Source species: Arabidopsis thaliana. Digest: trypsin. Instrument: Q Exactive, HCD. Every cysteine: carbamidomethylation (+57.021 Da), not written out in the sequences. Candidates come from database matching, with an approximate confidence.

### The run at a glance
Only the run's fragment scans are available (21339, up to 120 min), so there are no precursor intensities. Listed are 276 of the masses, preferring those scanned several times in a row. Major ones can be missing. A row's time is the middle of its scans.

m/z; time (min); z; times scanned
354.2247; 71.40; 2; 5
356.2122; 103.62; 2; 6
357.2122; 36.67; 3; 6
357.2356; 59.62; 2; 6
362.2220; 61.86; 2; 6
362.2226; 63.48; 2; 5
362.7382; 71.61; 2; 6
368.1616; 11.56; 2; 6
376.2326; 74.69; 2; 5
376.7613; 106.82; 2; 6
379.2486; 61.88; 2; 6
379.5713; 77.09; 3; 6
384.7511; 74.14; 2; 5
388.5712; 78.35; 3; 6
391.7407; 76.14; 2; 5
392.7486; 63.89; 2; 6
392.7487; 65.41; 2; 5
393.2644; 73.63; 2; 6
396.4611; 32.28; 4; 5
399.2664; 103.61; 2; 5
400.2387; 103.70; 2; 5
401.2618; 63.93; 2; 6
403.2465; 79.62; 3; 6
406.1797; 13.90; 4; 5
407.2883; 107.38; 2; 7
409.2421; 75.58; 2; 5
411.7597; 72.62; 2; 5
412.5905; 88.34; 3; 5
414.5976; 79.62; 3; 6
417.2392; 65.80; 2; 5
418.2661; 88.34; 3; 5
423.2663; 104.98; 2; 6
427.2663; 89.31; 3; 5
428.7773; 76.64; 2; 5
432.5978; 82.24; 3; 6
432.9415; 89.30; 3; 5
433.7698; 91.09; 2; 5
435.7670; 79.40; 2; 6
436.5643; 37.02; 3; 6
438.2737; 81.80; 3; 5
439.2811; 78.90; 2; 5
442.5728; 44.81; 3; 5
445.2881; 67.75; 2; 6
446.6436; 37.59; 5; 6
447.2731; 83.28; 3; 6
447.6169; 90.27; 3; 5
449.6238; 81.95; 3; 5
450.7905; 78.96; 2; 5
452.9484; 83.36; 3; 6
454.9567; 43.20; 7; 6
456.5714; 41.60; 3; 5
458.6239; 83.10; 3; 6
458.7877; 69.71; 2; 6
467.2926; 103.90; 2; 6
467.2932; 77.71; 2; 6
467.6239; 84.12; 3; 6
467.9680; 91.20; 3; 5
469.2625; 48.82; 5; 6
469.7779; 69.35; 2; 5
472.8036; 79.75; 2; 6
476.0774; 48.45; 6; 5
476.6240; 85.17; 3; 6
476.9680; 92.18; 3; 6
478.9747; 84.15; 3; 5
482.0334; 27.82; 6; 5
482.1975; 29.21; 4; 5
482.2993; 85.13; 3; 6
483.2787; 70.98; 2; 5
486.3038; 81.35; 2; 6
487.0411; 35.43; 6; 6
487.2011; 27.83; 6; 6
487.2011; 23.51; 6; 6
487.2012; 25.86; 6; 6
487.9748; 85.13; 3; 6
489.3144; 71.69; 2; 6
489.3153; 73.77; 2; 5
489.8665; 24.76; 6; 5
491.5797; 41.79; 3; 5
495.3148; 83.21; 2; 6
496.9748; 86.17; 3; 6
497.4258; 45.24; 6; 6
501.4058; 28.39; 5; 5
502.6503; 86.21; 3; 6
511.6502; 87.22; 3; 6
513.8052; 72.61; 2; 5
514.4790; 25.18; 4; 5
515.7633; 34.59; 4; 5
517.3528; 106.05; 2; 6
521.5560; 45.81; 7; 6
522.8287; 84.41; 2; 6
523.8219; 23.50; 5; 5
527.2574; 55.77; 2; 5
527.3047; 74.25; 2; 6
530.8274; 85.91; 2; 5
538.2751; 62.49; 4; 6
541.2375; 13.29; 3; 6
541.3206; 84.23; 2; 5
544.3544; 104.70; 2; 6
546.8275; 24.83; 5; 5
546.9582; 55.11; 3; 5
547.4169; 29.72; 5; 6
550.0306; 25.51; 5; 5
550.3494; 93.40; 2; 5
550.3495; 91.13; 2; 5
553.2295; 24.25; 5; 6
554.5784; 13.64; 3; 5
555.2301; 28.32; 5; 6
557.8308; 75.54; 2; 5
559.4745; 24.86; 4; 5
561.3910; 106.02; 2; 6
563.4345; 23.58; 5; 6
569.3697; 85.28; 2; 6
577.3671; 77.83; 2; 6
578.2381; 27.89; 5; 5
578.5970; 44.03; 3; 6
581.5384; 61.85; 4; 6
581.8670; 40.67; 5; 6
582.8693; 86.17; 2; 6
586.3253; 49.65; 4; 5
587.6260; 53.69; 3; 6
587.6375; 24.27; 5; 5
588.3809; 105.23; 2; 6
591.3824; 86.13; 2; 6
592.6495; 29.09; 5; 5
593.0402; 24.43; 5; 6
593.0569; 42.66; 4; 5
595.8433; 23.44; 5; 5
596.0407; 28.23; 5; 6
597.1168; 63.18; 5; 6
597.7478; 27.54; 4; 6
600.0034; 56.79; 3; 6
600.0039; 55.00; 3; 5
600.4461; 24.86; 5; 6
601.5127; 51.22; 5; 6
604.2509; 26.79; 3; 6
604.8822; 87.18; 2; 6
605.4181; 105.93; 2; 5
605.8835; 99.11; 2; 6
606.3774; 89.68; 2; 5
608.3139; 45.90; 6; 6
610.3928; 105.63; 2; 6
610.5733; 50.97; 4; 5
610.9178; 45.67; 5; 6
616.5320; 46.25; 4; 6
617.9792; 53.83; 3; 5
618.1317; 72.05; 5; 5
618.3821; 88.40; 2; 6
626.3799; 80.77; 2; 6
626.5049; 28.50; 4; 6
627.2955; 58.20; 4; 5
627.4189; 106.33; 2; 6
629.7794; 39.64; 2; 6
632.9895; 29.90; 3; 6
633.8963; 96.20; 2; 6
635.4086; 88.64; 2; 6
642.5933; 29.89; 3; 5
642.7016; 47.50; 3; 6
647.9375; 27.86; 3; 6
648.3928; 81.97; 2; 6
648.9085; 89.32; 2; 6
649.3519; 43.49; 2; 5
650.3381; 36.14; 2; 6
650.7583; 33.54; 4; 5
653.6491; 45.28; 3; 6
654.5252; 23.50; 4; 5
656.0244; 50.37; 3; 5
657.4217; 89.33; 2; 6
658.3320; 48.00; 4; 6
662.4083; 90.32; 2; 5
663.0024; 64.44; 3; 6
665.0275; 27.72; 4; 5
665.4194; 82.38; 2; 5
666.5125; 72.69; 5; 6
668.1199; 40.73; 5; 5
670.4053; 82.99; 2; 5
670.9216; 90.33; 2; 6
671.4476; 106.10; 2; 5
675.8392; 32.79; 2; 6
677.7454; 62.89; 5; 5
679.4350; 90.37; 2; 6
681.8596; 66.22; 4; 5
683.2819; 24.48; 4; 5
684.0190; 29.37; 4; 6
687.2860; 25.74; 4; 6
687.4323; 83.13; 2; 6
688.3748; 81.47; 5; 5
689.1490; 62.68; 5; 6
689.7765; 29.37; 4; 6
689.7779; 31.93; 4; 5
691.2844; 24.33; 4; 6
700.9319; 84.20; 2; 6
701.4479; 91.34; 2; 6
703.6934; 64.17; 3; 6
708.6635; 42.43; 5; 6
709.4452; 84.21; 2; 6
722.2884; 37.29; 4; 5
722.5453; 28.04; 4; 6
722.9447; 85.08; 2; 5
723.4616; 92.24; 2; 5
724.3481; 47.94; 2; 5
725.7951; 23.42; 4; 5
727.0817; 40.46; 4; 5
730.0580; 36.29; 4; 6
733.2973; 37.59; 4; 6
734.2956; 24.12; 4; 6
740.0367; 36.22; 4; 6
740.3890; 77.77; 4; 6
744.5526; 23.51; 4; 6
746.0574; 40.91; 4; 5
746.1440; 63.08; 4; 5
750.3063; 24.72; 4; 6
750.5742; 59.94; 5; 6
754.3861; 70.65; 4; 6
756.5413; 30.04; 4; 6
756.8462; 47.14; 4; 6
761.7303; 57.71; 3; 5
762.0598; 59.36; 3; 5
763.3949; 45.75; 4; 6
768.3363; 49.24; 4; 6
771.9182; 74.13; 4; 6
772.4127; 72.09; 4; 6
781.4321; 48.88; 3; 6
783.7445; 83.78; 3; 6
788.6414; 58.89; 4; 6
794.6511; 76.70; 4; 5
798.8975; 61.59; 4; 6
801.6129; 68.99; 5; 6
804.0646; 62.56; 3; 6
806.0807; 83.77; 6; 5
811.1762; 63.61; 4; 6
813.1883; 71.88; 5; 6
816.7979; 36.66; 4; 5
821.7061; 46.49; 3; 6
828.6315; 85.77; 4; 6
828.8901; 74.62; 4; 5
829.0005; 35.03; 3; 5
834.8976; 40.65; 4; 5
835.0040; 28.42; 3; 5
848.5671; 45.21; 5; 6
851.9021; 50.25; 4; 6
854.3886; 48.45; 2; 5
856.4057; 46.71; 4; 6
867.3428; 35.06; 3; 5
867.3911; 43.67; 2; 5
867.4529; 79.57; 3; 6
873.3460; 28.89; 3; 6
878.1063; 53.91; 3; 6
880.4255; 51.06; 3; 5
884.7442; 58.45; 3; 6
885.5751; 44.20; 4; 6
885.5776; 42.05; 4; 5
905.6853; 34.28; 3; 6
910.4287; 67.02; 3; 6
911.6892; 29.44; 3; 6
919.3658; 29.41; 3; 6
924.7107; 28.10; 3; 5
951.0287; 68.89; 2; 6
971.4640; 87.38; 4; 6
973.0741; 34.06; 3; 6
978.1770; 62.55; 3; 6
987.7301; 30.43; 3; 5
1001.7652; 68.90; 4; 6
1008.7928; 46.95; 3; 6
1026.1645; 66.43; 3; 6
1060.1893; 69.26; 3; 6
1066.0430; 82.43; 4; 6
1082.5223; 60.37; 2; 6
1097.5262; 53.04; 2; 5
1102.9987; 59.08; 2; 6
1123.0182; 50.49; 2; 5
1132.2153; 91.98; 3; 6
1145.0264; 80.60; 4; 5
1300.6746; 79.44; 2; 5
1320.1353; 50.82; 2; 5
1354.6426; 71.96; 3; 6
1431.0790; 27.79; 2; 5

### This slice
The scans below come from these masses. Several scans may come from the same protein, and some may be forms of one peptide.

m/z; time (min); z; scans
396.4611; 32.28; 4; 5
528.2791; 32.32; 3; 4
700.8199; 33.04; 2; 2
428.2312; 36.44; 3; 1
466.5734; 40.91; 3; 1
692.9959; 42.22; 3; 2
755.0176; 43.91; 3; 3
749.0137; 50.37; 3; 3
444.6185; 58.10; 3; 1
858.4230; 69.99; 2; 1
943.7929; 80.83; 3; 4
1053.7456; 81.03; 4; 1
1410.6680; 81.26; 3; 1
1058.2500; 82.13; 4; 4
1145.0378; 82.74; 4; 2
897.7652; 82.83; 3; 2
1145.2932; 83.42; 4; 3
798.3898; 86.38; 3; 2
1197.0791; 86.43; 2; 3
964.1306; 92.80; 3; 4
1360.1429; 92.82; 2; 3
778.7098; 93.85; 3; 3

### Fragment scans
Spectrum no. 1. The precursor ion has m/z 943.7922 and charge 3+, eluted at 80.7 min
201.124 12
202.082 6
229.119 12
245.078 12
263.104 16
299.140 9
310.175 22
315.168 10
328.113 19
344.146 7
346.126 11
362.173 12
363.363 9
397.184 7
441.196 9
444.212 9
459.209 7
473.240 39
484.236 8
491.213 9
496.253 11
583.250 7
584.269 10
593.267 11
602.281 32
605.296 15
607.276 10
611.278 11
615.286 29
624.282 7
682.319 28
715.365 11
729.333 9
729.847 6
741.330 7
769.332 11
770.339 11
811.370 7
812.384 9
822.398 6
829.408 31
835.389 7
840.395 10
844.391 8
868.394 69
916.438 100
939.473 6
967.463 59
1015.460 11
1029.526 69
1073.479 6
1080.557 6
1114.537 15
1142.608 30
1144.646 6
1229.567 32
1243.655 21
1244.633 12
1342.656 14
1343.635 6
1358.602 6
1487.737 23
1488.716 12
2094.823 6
Likeliest peptide: VGGD(-h2o)GKDAWVFDIDETLLSNIEYYK [0.60]; VGGDGKD(-h2o)AWVFDIDETLLSNIEYYK [0.25]; anything else [0.15]
Protein: hypothetical protein (AT9943_LOCUS17021, A0A7G2F1H0)
Peak assignments under the best match:
310.175,y2 +YK
473.240,y3 +Y
602.281,y4 +E
715.365,y5 +I
829.408,y6 +N
916.438,y7 +S
1029.526,y8 +L
1142.608,y9 +L
1243.655,y10 +T
1487.737,y12 +DE
496.253,b6
611.278,b7 +D
682.319,b8 +A
868.394,b9 +W
967.463,b10 +V
484.236,b10^2
1114.537,b11 +F
1229.567,b12 +D
615.286,b12^2
1342.656,b13 +I
729.333,b14^2 +D
844.391,b16^2 +ET
584.269,y4-H2O
812.384,y6-NH3
593.267,b7-H2O
835.389,b16-H2O^2
840.395,a9
939.473,a10
201.124,internal LS
202.082,internal SN
229.119,internal DI
245.078,internal DE
263.104,internal FD
315.168,internal KDA
328.113,internal DET-H2O
344.146,internal DID
346.126,internal DET
362.173,internal VFD
444.212,internal SNIE
459.209,internal IDET
491.213,internal FDID

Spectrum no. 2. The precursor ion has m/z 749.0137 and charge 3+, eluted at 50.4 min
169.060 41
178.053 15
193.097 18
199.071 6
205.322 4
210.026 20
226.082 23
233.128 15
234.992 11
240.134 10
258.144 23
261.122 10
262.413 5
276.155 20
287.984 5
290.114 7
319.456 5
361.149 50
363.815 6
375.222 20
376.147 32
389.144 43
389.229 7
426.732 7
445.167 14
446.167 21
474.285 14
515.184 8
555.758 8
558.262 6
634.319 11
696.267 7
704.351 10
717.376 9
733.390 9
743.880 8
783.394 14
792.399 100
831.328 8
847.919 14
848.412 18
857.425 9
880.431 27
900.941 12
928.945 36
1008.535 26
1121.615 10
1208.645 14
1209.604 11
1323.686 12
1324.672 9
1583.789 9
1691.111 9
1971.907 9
Likeliest peptide: AN(-nh3)GYGSEPYDSIKYNEVVEK [0.75]; anything else [0.25]
Protein: hypothetical protein (AT9943_LOCUS17021, A0A7G2F1H0), if the peptide is right
Peak assignments:
276.155,y2 +EK
375.222,y3 +V
474.285,y4 +V
717.376,y6 +NE
880.431,y7 +Y
1008.535,y8 +K
1121.615,y9 +I
1208.645,y10 +S
1323.686,y11 +D
743.880,y12^2 +Y
1583.789,y13 +P
792.399,y13^2
928.945,y16^2 +GSE
169.060,b2 +AN(-nh3)
226.082,b3 +G
389.144,b4 +Y
446.167,b5 +G
258.144,y2-H2O
783.394,y13-H2O^2
847.919,y14-H2O^2
848.412,y14-NH3^2
515.184,b6-H2O
361.149,a4
233.128,internal PY-CO
261.122,internal PY
376.147,internal PYD

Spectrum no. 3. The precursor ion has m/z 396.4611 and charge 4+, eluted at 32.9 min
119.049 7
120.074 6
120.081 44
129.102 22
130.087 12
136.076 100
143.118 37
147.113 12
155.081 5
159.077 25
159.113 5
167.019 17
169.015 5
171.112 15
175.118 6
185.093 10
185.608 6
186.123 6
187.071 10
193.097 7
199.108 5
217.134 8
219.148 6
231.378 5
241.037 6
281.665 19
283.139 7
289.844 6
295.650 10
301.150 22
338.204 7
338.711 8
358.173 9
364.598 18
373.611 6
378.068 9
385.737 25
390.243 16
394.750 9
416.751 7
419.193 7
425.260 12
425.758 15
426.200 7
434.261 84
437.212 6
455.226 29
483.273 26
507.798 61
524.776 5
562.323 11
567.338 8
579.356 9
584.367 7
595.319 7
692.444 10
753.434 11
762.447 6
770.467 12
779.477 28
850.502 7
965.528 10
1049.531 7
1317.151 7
Likeliest peptide: GKDPGYDASLRLYK [0.99]
Protein: hypothetical protein (AT9943_LOCUS17021, A0A7G2F1H0)
Peak assignments:
147.113,y1 +K
579.356,y4 +RLY
692.444,y5 +L
779.477,y6 +S
390.243,y6^2
850.502,y7 +A
425.758,y7^2
965.528,y8 +D
483.273,y8^2
186.123,b2 +GK
301.150,b3 +D
455.226,b5 +PG
129.102,y1-H2O
130.087,y1-NH3
762.447,y6-NH3
416.751,y7-H2O^2
283.139,b3-H2O
437.212,b5-H2O
136.076,immonium Y

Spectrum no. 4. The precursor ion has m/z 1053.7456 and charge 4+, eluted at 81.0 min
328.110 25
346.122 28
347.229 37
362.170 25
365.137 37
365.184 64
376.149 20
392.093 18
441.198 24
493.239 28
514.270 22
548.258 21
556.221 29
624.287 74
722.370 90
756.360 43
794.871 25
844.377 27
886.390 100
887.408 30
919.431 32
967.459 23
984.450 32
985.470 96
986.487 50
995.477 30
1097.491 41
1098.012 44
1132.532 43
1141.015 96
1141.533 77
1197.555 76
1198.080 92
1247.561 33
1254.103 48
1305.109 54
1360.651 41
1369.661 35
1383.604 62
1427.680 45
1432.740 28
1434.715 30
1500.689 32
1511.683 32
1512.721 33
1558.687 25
Likeliest peptide: VGGDGKDAWVFDIDETLLSNIEYYKAN(-nh3)GYGSEPYDSIK [0.35]; anything else [0.65]
Protein: hypothetical protein (AT9943_LOCUS17021, A0A7G2F1H0), if the peptide is right
Peak assignments:
347.229,y3 +SIK
722.370,y6 +PYD
995.477,y9 +GSE
1383.604,y13
1511.683,y14 +K
756.360,y14^2
919.431,y16^2 +YY
1097.491,y19^2 +NIE
1141.015,y20^2 +S
1197.555,y21^2 +L
1254.103,y22^2 +L
514.270,b6
886.390,b9 +DAW
985.470,b10 +V
493.239,b10^2
1132.532,b11 +F
1247.561,b12 +D
624.287,b12^2
1360.651,b13 +I
967.459,b26^3
844.377,b16-H2O^2
346.122,internal DET
362.170,internal VFD
376.149,internal PYD

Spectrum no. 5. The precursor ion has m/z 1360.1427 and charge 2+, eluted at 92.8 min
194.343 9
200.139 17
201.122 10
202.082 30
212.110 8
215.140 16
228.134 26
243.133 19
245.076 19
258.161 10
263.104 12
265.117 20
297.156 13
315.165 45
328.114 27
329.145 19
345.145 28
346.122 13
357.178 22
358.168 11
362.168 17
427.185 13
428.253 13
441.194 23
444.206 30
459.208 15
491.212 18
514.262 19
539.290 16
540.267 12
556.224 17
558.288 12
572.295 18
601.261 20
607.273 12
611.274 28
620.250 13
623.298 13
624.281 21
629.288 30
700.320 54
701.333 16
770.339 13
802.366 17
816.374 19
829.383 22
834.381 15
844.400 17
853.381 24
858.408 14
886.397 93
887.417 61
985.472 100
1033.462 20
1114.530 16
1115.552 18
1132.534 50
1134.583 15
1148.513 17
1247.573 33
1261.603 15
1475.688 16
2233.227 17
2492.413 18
Likeliest peptide: VGGDGKDAWVFDIDETLLSNIEYY [0.99]
Protein: hypothetical protein (AT9943_LOCUS17021, A0A7G2F1H0)
Peak assignments:
345.145,y2 +YY
1115.552,y9
329.145,b4
514.262,b6 +GK
629.288,b7 +D
700.320,b8 +A
886.397,b9 +W
985.472,b10 +V
1132.534,b11 +F
1247.573,b12 +D
624.281,b12^2
1475.688,b14 +ID
853.381,b16^2 +ET
770.339,y6-H2O
611.274,b7-H2O
1114.530,b11-H2O
844.400,b16-H2O^2
858.408,a9
200.139,internal NI-CO
201.122,internal LS
202.082,internal SN
215.140,internal TL
228.134,internal NI
243.133,internal IE
245.076,internal DE
263.104,internal FD
315.165,internal KDA
328.114,internal DET-H2O
346.122,internal DET
357.178,internal NIE
362.168,internal VFD
428.253,internal LLSN
444.206,internal SNIE
459.208,internal IDET
491.212,internal FDID

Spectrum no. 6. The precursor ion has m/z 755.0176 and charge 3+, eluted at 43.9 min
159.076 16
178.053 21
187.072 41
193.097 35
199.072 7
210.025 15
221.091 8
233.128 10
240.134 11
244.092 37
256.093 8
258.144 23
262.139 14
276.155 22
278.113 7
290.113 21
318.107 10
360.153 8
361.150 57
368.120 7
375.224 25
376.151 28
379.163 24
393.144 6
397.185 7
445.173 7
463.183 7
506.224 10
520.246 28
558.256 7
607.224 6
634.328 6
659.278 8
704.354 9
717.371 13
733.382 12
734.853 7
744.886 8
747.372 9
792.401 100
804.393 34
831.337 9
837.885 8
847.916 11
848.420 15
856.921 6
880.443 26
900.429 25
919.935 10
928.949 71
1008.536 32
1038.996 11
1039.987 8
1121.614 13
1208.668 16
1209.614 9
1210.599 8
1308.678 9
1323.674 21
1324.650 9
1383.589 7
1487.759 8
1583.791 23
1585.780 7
Likeliest peptide: AN(deam)GYGSEPYDSIKYNEVVEK [0.95]
Protein: hypothetical protein (AT9943_LOCUS17021, A0A7G2F1H0)
Peak assignments:
276.155,y2 +EK
375.224,y3 +V
717.371,y6 +NEV
880.443,y7 +Y
1008.536,y8 +K
1121.614,y9 +I
1208.668,y10 +S
1323.674,y11 +D
1583.791,y13 +PY
792.401,y13^2
856.921,y14^2 +E
900.429,y15^2 +S
928.949,y16^2 +G
1038.996,y18^2 +GY
187.072,b2 +AN(deam)
244.092,b3 +G
1383.589,b13
258.144,y2-H2O
847.916,y14-H2O^2
848.420,y14-NH3^2
919.935,y16-H2O^2
159.076,a2
193.097,internal GY-CO
221.091,internal GY
278.113,internal YN
376.151,internal PYD
463.183,internal PYDS
506.224,internal YNEV

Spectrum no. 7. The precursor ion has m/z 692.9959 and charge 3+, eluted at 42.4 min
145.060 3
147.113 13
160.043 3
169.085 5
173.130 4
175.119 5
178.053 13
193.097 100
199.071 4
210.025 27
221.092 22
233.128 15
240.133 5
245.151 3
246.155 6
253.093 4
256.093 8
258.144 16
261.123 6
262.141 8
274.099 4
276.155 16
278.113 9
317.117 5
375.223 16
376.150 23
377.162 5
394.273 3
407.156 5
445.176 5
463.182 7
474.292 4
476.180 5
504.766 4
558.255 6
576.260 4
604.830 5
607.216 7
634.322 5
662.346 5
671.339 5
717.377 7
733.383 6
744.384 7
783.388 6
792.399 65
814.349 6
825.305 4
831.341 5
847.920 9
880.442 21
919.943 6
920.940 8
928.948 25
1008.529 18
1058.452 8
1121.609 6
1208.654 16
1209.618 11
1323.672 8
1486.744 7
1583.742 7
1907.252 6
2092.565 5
Against scan 6, this peptide measures about 186.07 Da lighter. The peaks in common include that scan's y6, y7, y8, y9, y10, y11, y13^2 and y16^2.
Likeliest peptide: GYGSEPYDSIKYNEVVEK [0.99]
Protein: hypothetical protein (AT9943_LOCUS17021, A0A7G2F1H0)
Peak assignments:
147.113,y1 +K
276.155,y2 +E
375.223,y3 +V
474.292,y4 +V
717.377,y6 +NE
880.442,y7 +Y
1008.529,y8 +K
504.766,y8^2
1121.609,y9 +I
1208.654,y10 +S
604.830,y10^2
1323.672,y11 +D
662.346,y11^2
1486.744,y12 +Y
792.399,y13^2 +P
928.948,y16^2 +GSE
221.092,b2 +GY
278.113,b3 +G
258.144,y2-H2O
783.388,y13-H2O^2
847.920,y14-H2O^2
919.943,y16-H2O^2
476.180,b5-H2O
193.097,a2
145.060,internal GS
233.128,internal PY-CO
261.123,internal PY
376.150,internal PYD
407.156,internal YNE
463.182,internal PYDS

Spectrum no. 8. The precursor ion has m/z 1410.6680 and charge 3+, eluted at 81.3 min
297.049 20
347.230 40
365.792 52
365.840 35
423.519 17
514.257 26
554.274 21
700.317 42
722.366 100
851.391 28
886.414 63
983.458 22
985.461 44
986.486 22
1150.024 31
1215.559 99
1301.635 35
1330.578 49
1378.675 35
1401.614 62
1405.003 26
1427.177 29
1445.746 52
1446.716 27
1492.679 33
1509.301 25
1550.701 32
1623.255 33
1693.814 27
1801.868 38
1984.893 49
Compared with scan 5, this peptide measures about 1510.71 Da heavier. Recurring here: that scan's b6, b8, b9 and b10.
Likeliest peptide: VGGDGKDAWVFDIDETLLSNIEYYKAN(deam)GYGSEPYDSIK [0.90]
Protein: hypothetical protein (AT9943_LOCUS17021, A0A7G2F1H0)
Peak assignments:
347.230,y3 +SIK
722.366,y6 +PYD
1215.559,y11
1330.578,y12 +N(deam)
1401.614,y13 +A
1984.893,y17
1150.024,y20^2 +SNI
1623.255,y28^2
514.257,b6
700.317,b8 +DA
886.414,b9 +W
985.461,b10 +V
1427.177,y25-NH3^2
1405.003,p-NH3^3

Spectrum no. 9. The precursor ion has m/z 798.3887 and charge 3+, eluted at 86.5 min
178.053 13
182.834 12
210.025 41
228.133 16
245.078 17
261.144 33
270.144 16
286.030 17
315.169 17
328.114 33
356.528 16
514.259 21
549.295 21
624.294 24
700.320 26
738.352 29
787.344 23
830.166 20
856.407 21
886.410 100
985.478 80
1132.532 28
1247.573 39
Compared with scan 5, the neutral mass is about 326.13 Da lighter. Shared peaks include scan 5's b6, b8, b9, b10, b11, b12 and b12^2.
Likeliest peptide: VGGDGKDAWVFDIDETLLSNIE [0.90]
Protein: hypothetical protein (AT9943_LOCUS17021, A0A7G2F1H0)
Peak assignments:
261.144,y2 +IE
514.259,b6
700.320,b8 +DA
886.410,b9 +W
985.478,b10 +V
1132.532,b11 +F
1247.573,b12 +D
624.294,b12^2
738.352,b14^2 +ID
228.133,internal NI
245.078,internal DE
315.169,internal KDA

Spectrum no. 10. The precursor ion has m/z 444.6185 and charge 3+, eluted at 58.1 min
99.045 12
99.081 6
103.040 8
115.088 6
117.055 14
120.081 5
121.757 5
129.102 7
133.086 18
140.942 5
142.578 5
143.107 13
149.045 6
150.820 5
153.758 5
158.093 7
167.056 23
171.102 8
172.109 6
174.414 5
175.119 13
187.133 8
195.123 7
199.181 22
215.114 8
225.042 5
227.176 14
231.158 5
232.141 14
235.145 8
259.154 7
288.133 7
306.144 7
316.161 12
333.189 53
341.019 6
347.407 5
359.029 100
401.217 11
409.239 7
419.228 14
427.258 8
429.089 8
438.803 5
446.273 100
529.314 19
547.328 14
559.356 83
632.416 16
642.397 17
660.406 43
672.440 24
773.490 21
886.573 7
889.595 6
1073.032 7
Likeliest peptide: KLGFTIILLTGR [0.99]
Protein: hypothetical protein (AT9943_LOCUS17021, A0A7G2F1H0)
Peak assignments:
175.119,y1 +R
232.141,y2 +G
333.189,y3 +T
559.356,y5 +LL
672.440,y6 +I
446.273,b4
547.328,b5 +T
660.406,b6 +I
773.490,b7 +I
886.573,b8 +L
158.093,y1-NH3
215.114,y2-NH3
316.161,y3-NH3
529.314,b5-H2O
642.397,b6-H2O
632.416,a6
199.181,internal II-CO
227.176,internal II
288.133,internal GFT-H2O
306.144,internal GFT
419.228,internal LGFT
120.081,immonium F

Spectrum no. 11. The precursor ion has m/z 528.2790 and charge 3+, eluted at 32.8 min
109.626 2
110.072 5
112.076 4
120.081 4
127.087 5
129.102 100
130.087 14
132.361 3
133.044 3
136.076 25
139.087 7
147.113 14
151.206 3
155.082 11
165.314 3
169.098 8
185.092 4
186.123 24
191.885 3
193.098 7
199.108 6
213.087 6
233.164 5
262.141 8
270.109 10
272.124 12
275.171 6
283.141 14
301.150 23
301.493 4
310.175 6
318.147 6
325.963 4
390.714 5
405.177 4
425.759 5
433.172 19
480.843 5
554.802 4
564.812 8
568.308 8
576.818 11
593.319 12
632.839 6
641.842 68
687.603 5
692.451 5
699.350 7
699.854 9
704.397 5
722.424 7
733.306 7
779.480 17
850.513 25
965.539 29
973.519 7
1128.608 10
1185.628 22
Same neutral mass as scan 3, in a different charge state and at about the same time. The peaks in common include scan 3's b2, b3, y1, y5, y6, y7, y7^2 and y8.
Likeliest peptide: GKDPGYDASLRLYK [0.99]
Protein: hypothetical protein (AT9943_LOCUS17021, A0A7G2F1H0)
Peak assignments:
147.113,y1 +K
310.175,y2 +Y
692.451,y5 +LRL
779.480,y6 +S
850.513,y7 +A
425.759,y7^2
965.539,y8 +D
1128.608,y9 +Y
564.812,y9^2
1185.628,y10 +G
593.319,y10^2
641.842,y11^2 +P
699.350,y12^2 +D
186.123,b2 +GK
301.150,b3 +D
733.306,b7
129.102,y1-H2O
130.087,y1-NH3
632.839,y11-H2O^2
169.098,b2-NH3
283.141,b3-H2O
127.087,internal PG-CO
155.082,internal PG
185.092,internal DP-CO
213.087,internal DP
270.109,internal DPG
318.147,internal PGY
433.172,internal DPGY
136.076,immonium Y
699.854,y12^2 isotope

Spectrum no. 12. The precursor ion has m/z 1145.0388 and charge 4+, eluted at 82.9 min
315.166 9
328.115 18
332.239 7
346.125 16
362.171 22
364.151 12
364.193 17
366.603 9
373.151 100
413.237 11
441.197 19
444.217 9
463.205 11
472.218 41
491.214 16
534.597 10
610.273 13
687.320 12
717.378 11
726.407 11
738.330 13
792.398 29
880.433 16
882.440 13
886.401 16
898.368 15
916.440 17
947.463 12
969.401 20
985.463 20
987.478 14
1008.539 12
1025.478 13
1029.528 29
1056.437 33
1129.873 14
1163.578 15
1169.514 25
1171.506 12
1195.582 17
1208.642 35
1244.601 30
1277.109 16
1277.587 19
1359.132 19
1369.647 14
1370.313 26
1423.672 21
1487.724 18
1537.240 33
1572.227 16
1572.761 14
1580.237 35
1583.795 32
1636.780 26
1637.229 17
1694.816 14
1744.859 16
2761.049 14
Against scan 7, this peptide measures about 2500.16 Da heavier. The peaks in common include that scan's y6, y7, y8, y10 and y13^2.
Likeliest peptide: DAWVFDIDETLLSNIEYYKANGYGSEPYDSIKYNEVVEK [0.90]
Protein: hypothetical protein (AT9943_LOCUS17021, A0A7G2F1H0)
Peak assignments:
717.378,y6
880.433,y7 +Y
1008.539,y8 +K
1208.642,y10 +SI
1583.795,y13 +PYD
792.398,y13^2
1195.582,y21^2
1277.109,y22^2 +Y
1580.237,y27^2
1636.780,y28^2 +L
373.151,b3 +DAW
472.218,b4 +V
1694.816,y14-H2O
1487.724,b13-H2O
315.166,internal LSN
328.115,internal DET-H2O
346.125,internal DET
362.171,internal VFD
491.214,internal FDID

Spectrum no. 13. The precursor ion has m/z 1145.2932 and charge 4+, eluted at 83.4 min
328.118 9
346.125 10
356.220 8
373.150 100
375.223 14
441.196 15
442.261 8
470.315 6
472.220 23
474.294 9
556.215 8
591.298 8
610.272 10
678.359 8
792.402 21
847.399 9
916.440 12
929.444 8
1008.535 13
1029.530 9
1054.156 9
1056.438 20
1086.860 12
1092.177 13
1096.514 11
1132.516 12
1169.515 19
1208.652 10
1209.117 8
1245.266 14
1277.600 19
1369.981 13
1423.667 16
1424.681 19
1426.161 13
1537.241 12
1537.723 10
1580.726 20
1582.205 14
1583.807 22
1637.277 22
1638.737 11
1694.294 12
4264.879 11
Likeliest peptide: DAWVFDIDETLLSNIEYYKAN(deam)GYGSEPYDSIKYNEVVEK [0.50]; anything else [0.50]
Protein: hypothetical protein (AT9943_LOCUS17021, A0A7G2F1H0), if the peptide is right
Peak assignments:
375.223,y3 +VEK
474.294,y4 +V
1008.535,y8
1208.652,y10 +SI
1583.807,y13 +PYD
792.402,y13^2
1096.514,y19^2
1277.600,y22^2 +YKA
1423.667,y24^2 +EY
1580.726,y27^2 +SNI
1054.156,y27^3
1637.277,y28^2 +L
373.150,b3 +DAW
472.220,b4 +V
847.399,b7 +FDI
346.125,internal DET

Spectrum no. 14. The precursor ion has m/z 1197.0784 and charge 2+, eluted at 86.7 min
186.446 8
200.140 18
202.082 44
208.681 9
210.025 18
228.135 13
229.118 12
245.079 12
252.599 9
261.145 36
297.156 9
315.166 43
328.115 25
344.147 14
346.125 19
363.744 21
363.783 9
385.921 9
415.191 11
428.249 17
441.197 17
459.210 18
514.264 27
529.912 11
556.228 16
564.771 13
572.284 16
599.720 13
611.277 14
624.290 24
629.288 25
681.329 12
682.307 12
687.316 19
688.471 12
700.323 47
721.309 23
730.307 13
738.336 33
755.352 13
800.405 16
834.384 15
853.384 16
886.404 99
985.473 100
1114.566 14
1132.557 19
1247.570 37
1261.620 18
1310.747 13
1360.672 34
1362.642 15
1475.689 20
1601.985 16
Same neutral mass as scan 9, in a different charge state and at about the same time. Shared peaks include scan 9's b8, b9, b10, b11, b12, b12^2, b14^2 and y2.
Likeliest peptide: VGGDGKDAWVFDIDETLLSNIE [0.99]
Protein: hypothetical protein (AT9943_LOCUS17021, A0A7G2F1H0)
Peak assignments:
261.145,y2 +IE
1261.620,y11
514.264,b6
629.288,b7 +D
700.323,b8 +A
886.404,b9 +W
985.473,b10 +V
1132.557,b11 +F
1247.570,b12 +D
624.290,b12^2
1360.672,b13 +I
1475.689,b14 +D
738.336,b14^2
853.384,b16^2 +ET
611.277,b7-H2O
682.307,b8-H2O
1114.566,b21-H2O^2
200.140,internal NI-CO
202.082,internal SN
228.135,internal NI
229.118,internal DI
245.079,internal DE
315.166,internal KDA
328.115,internal DET-H2O
344.147,internal DID
346.125,internal DET
428.249,internal LLSN
459.210,internal IDET

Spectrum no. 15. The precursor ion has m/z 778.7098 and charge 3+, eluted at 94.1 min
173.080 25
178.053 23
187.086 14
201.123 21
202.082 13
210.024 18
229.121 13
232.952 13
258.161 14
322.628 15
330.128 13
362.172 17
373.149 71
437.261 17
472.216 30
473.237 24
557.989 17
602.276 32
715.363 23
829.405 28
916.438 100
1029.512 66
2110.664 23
Likeliest peptide: DAWVFDIDETLLSNIEYYK [0.90]
Protein: hypothetical protein (AT9943_LOCUS17021, A0A7G2F1H0)
Peak assignments:
473.237,y3 +YYK
602.276,y4 +E
715.363,y5 +I
829.405,y6 +N
916.438,y7 +S
1029.512,y8 +L
373.149,b3 +DAW
472.216,b4 +V
201.123,internal LS
202.082,internal SN
362.172,internal VFD

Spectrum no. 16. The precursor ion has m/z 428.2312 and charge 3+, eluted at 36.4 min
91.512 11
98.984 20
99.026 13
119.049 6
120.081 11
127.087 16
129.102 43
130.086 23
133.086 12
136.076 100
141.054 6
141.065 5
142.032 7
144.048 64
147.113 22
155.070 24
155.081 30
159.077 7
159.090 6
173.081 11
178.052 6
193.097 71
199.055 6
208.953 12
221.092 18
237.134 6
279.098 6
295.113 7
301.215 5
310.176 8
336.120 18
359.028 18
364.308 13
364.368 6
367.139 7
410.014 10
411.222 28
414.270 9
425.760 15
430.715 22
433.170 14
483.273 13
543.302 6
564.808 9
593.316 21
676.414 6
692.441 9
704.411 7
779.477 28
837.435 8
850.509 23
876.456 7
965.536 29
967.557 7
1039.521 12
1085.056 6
Against scan 11, this peptide measures about 300.14 Da lighter. The peaks in common include that scan's y2, y5, y6, y7, y7^2, y8, y9^2 and y10^2. Shifted by that mass: that scan's b7 to 433.170 (b4 here).
Likeliest peptide: PGYDASLRLYK [0.99]
Protein: hypothetical protein (AT9943_LOCUS17021, A0A7G2F1H0)
Peak assignments:
147.113,y1 +K
310.176,y2 +Y
692.441,y5 +LRL
779.477,y6 +S
850.509,y7 +A
425.760,y7^2
965.536,y8 +D
483.273,y8^2
564.808,y9^2 +Y
593.316,y10^2 +G
155.081,b2 +PG
433.170,b4 +YD
430.715,b8^2
129.102,y1-H2O
130.086,y1-NH3
127.087,a2
141.065,internal AS-H2O
159.077,internal AS
193.097,internal GY-CO
221.092,internal GY
279.098,internal YD
336.120,internal GYD
136.076,immonium Y

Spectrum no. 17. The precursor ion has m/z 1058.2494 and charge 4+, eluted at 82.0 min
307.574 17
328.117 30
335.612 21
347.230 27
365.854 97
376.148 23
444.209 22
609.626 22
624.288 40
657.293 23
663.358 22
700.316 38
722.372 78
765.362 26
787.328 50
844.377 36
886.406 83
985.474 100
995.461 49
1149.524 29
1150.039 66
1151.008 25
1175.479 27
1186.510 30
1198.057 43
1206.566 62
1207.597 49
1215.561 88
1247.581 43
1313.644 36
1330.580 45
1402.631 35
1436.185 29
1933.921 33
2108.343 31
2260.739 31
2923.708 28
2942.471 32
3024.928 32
The same neutral mass as scan 8, at another charge. The peaks in common include that scan's b8, b9, b10, y3, y6, y11, y12 and y20^2.
Likeliest peptide: VGGDGKDAWVFDIDETLLSNIEYYKAN(deam)GYGSEPYDSIK [0.90]
Protein: hypothetical protein (AT9943_LOCUS17021, A0A7G2F1H0)
Peak assignments:
347.230,y3 +SIK
722.372,y6 +PYD
995.461,y9 +GSE
1215.561,y11 +GY
1330.580,y12 +N(deam)
765.362,y14^2 +KA
1150.039,y20^2
1206.566,y21^2 +L
1313.644,y23^2 +TL
700.316,b8
886.406,b9 +W
985.474,b10 +V
1247.581,b12 +FD
624.288,b12^2
1198.057,y21-NH3^2
844.377,b16-H2O^2
376.148,internal PYD
444.209,internal SNIE

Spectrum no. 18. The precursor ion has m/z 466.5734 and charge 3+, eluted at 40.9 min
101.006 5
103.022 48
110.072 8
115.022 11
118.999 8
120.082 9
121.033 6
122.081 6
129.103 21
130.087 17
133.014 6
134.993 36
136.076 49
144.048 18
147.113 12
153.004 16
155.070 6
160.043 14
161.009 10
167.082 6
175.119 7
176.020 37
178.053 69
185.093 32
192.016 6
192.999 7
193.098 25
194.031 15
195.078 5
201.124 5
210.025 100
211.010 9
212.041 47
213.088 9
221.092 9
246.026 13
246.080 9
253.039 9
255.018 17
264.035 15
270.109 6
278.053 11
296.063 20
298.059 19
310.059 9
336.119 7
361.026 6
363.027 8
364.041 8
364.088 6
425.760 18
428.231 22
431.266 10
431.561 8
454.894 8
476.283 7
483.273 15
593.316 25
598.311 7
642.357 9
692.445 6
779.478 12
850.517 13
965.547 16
Compared with scan 16, the neutral mass is about 115.03 Da heavier. Recurring here: that scan's y1, y5, y6, y7, y7^2, y8, y8^2 and y10^2. Moved by the same mass: scan 16's b2 to 270.109 (b3 here).
Likeliest peptide: DPGYDASLRLYK [0.99]
Protein: hypothetical protein (AT9943_LOCUS17021, A0A7G2F1H0)
Peak assignments:
147.113,y1 +K
692.445,y5
779.478,y6 +S
850.517,y7 +A
425.760,y7^2
965.547,y8 +D
483.273,y8^2
593.316,y10^2 +GY
428.231,y11^3 +P
213.088,b2 +DP
270.109,b3 +G
129.103,y1-H2O
130.087,y1-NH3
195.078,b2-H2O
185.093,a2
336.119,internal GYD
136.076,immonium Y

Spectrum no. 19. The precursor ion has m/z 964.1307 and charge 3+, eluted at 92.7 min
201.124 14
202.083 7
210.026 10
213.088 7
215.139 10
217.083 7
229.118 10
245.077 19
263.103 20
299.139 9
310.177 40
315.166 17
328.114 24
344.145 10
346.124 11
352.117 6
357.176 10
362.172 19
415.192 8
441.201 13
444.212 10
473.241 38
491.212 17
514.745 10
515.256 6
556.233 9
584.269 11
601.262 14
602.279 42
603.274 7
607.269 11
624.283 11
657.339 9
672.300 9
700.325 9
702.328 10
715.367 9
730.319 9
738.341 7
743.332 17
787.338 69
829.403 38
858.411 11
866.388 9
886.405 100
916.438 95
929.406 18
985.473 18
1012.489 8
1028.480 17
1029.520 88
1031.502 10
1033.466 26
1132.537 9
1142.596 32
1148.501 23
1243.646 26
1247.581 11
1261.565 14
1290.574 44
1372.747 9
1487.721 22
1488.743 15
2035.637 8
Likeliest peptide: (carb)-VGGDGKDAWVFDIDETLLSNIEYYK [0.40]; VGGDGK(carb)DAWVFDIDETLLSNIEYYK [0.10]; anything else [0.50]
Protein: hypothetical protein (AT9943_LOCUS17021, A0A7G2F1H0), if the peptide is right
Peak assignments under the best match:
310.177,y2 +YK
473.241,y3 +Y
602.279,y4 +E
715.367,y5 +I
829.403,y6 +N
916.438,y7 +S
1029.520,y8 +L
515.256,y8^2
1142.596,y9 +L
1243.646,y10 +T
1487.721,y12 +DE
858.411,y14^2 +DI
672.300,b7
743.332,b8 +A
929.406,b9 +W
1028.480,b10 +V
514.745,b10^2
1290.574,b12 +FD
702.328,b13^2 +I
1031.502,b19^2
584.269,y4-H2O
1012.489,y8-NH3
866.388,b16-NH3^2
201.124,internal LS
202.083,internal SN
215.139,internal TL
217.083,internal DE-CO
229.118,internal DI
245.077,internal DE
263.103,internal FD
315.166,internal KDA
328.114,internal DET-H2O
344.145,internal DID
346.124,internal DET
357.176,internal NIE
362.172,internal VFD
491.212,internal FDID

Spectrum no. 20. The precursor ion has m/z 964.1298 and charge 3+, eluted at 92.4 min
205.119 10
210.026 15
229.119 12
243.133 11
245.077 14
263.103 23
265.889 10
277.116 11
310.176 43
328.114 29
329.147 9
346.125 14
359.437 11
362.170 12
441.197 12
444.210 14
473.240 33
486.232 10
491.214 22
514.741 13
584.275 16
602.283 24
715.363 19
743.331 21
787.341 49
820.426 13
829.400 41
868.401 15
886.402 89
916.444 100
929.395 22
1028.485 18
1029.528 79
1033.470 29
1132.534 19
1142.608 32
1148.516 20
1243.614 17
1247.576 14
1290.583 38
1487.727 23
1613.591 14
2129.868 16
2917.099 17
Likeliest peptide: VGGDGK(carb)DAWVFDIDETLLSNIEYYK [0.45]; (carb)-VGGDGKDAWVFDIDETLLSNIEYYK [0.40]; anything else [0.15]
Protein: hypothetical protein (AT9943_LOCUS17021, A0A7G2F1H0)
Peak assignments under the best match:
310.176,y2 +YK
473.240,y3 +Y
602.283,y4 +E
715.363,y5 +I
829.400,y6 +N
916.444,y7 +S
1029.528,y8 +L
1142.608,y9 +L
1487.727,y12 +DET
329.147,b4
743.331,b8
1028.485,b10 +WV
514.741,b10^2
1290.583,b12 +FD
584.275,y4-H2O
229.119,internal DI
243.133,internal IE
245.077,internal DE
263.103,internal FD
328.114,internal DET-H2O
346.125,internal DET
362.170,internal VFD
444.210,internal SNIE
491.214,internal FDID

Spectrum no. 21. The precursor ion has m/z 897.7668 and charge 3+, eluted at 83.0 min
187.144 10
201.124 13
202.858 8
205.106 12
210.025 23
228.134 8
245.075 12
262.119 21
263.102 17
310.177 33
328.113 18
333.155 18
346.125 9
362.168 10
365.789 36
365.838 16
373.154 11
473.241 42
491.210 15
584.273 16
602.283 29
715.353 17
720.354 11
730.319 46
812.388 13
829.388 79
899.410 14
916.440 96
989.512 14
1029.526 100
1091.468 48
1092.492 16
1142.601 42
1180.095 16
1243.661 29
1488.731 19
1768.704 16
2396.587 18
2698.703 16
Relative to scan 15, the neutral mass is about 357.17 Da heavier. The peaks in common include that scan's y3, y4, y7 and y8. Moved by the same mass: that scan's b3 to 730.319 (b7 here), b4 to 829.388 (b8 here).
Likeliest peptide: GDGKDAWVFDIDETLLSNIEYYK [0.99]
Protein: hypothetical protein (AT9943_LOCUS17021, A0A7G2F1H0)
Peak assignments:
310.177,y2 +YK
473.241,y3 +Y
602.283,y4 +E
916.440,y7 +SNI
1029.526,y8 +L
1142.601,y9 +L
1243.661,y10 +T
730.319,b7
829.388,b8 +V
1091.468,b10 +FD
584.273,y4-H2O
812.388,y6-NH3
899.410,y7-NH3
201.124,internal LS
228.134,internal NI
245.075,internal DE
263.102,internal FD
328.113,internal DET-H2O
346.125,internal DET
362.168,internal VFD
373.154,internal DAW

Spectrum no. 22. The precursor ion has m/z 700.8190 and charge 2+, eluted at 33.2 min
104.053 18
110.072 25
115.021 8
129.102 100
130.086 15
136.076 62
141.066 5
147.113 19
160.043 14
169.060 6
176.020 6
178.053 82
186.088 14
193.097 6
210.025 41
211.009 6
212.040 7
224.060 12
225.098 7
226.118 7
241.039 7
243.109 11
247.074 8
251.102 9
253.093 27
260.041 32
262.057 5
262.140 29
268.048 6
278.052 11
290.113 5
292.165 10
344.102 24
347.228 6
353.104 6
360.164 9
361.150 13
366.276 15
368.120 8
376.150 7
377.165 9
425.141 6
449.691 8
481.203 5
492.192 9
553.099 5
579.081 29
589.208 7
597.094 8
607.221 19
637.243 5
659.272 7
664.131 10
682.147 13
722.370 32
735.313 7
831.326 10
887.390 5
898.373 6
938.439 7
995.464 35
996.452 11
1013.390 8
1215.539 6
Relative to scan 17, this peptide measures about 2829.35 Da lighter. The peaks in common include scan 17's y3, y6, y9 and y11.
Likeliest peptide: ANGYGSEPYDSIK [0.99]
Protein: hypothetical protein (AT9943_LOCUS17021, A0A7G2F1H0)
Peak assignments:
147.113,y1 +K
347.228,y3 +SI
722.370,y6 +PYD
938.439,y8 +SE
995.464,y9 +G
1215.539,y11 +GY
186.088,b2 +AN
243.109,b3 +G
129.102,y1-H2O
130.086,y1-NH3
169.060,b2-NH3
225.098,b3-H2O
376.150,internal PYD
136.076,immonium Y

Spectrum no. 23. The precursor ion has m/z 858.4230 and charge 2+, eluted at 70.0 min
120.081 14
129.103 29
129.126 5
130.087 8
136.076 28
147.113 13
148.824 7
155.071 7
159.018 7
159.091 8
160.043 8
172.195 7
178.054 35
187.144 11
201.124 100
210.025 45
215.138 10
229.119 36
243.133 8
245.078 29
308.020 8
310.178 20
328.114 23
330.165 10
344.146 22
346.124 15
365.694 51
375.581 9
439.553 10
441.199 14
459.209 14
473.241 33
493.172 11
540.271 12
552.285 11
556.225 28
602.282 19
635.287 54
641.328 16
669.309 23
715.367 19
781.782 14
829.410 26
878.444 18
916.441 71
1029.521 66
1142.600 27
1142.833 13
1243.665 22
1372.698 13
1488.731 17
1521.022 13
Relative to scan 15, the neutral mass is about 618.28 Da lighter. Shared peaks include that scan's y3, y4, y5, y6, y7 and y8.
Likeliest peptide: DIDETLLSNIEYYK [0.99]
Protein: hypothetical protein (AT9943_LOCUS17021, A0A7G2F1H0)
Peak assignments:
147.113,y1 +K
310.178,y2 +Y
473.241,y3 +Y
602.282,y4 +E
715.367,y5 +I
829.410,y6 +N
916.441,y7 +S
1029.521,y8 +L
1142.600,y9 +L
1243.665,y10 +T
1372.698,y11 +E
229.119,b2 +DI
344.146,b3 +D
129.103,y1-H2O
130.087,y1-NH3
556.225,b5-H2O
669.309,b6-H2O
201.124,a2
187.144,internal TL-CO
215.138,internal TL
243.133,internal IE
245.078,internal DE
328.114,internal DET-H2O
346.124,internal DET
459.209,internal IDET
136.076,immonium Y

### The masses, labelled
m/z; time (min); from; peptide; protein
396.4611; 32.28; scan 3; GKDPGYDASLRLYK; hypothetical protein (A0A7G2F1H0)
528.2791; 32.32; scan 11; GKDPGYDASLRLYK; hypothetical protein (A0A7G2F1H0)
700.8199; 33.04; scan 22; ANGYGSEPYDSIK; hypothetical protein (A0A7G2F1H0)
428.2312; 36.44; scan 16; PGYDASLRLYK; hypothetical protein (A0A7G2F1H0)
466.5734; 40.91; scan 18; DPGYDASLRLYK; hypothetical protein (A0A7G2F1H0)
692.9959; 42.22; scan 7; GYGSEPYDSIKYNEVVEK; hypothetical protein (A0A7G2F1H0)
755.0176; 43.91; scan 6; AN(deam)GYGSEPYDSIKYNEVVEK; hypothetical protein (A0A7G2F1H0)
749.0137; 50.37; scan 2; AN(-nh3)GYGSEPYDSIKYNEVVEK (uncertain); hypothetical protein (A0A7G2F1H0), if the peptide is right
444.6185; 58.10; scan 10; KLGFTIILLTGR; hypothetical protein (A0A7G2F1H0)
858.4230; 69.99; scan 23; DIDETLLSNIEYYK; hypothetical protein (A0A7G2F1H0)
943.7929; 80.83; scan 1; VGGD(-h2o)GKDAWVFDIDETLLSNIEYYK (site uncertain); hypothetical protein (A0A7G2F1H0)
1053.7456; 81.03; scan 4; VGGDGKDAWVFDIDETLLSNIEYYKAN(-nh3)GYGSEPYDSIK (only a guess); hypothetical protein (A0A7G2F1H0), if the peptide is right
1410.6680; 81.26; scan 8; VGGDGKDAWVFDIDETLLSNIEYYKAN(deam)GYGSEPYDSIK; hypothetical protein (A0A7G2F1H0)
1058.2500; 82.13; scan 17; VGGDGKDAWVFDIDETLLSNIEYYKAN(deam)GYGSEPYDSIK; hypothetical protein (A0A7G2F1H0)
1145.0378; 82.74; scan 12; DAWVFDIDETLLSNIEYYKANGYGSEPYDSIKYNEVVEK; hypothetical protein (A0A7G2F1H0)
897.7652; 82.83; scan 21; GDGKDAWVFDIDETLLSNIEYYK; hypothetical protein (A0A7G2F1H0)
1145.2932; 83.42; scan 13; DAWVFDIDETLLSNIEYYKAN(deam)GYGSEPYDSIKYNEVVEK (only a guess); hypothetical protein (A0A7G2F1H0), if the peptide is right
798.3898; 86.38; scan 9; VGGDGKDAWVFDIDETLLSNIE; hypothetical protein (A0A7G2F1H0)
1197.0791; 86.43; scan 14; VGGDGKDAWVFDIDETLLSNIE; hypothetical protein (A0A7G2F1H0)
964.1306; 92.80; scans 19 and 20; VGGDGK(carb)DAWVFDIDETLLSNIEYYK (site uncertain); hypothetical protein (A0A7G2F1H0)
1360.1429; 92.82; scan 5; VGGDGKDAWVFDIDETLLSNIEYY; hypothetical protein (A0A7G2F1H0)
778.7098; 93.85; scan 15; DAWVFDIDETLLSNIEYYK; hypothetical protein (A0A7G2F1H0)

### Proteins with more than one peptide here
- Scans 1, 3, 5, 6, 7, 8, 9, 10, 11, 12, 14, 15, 16, 17, 18, 20, 21, 22 and 23: 15 peptides of hypothetical protein (AT9943_LOCUS17021, A0A7G2F1H0). These scans cover residues 99-157 and 161-172 of its 501 residues. Scans 2, 4, 13 and 19 may belong here too.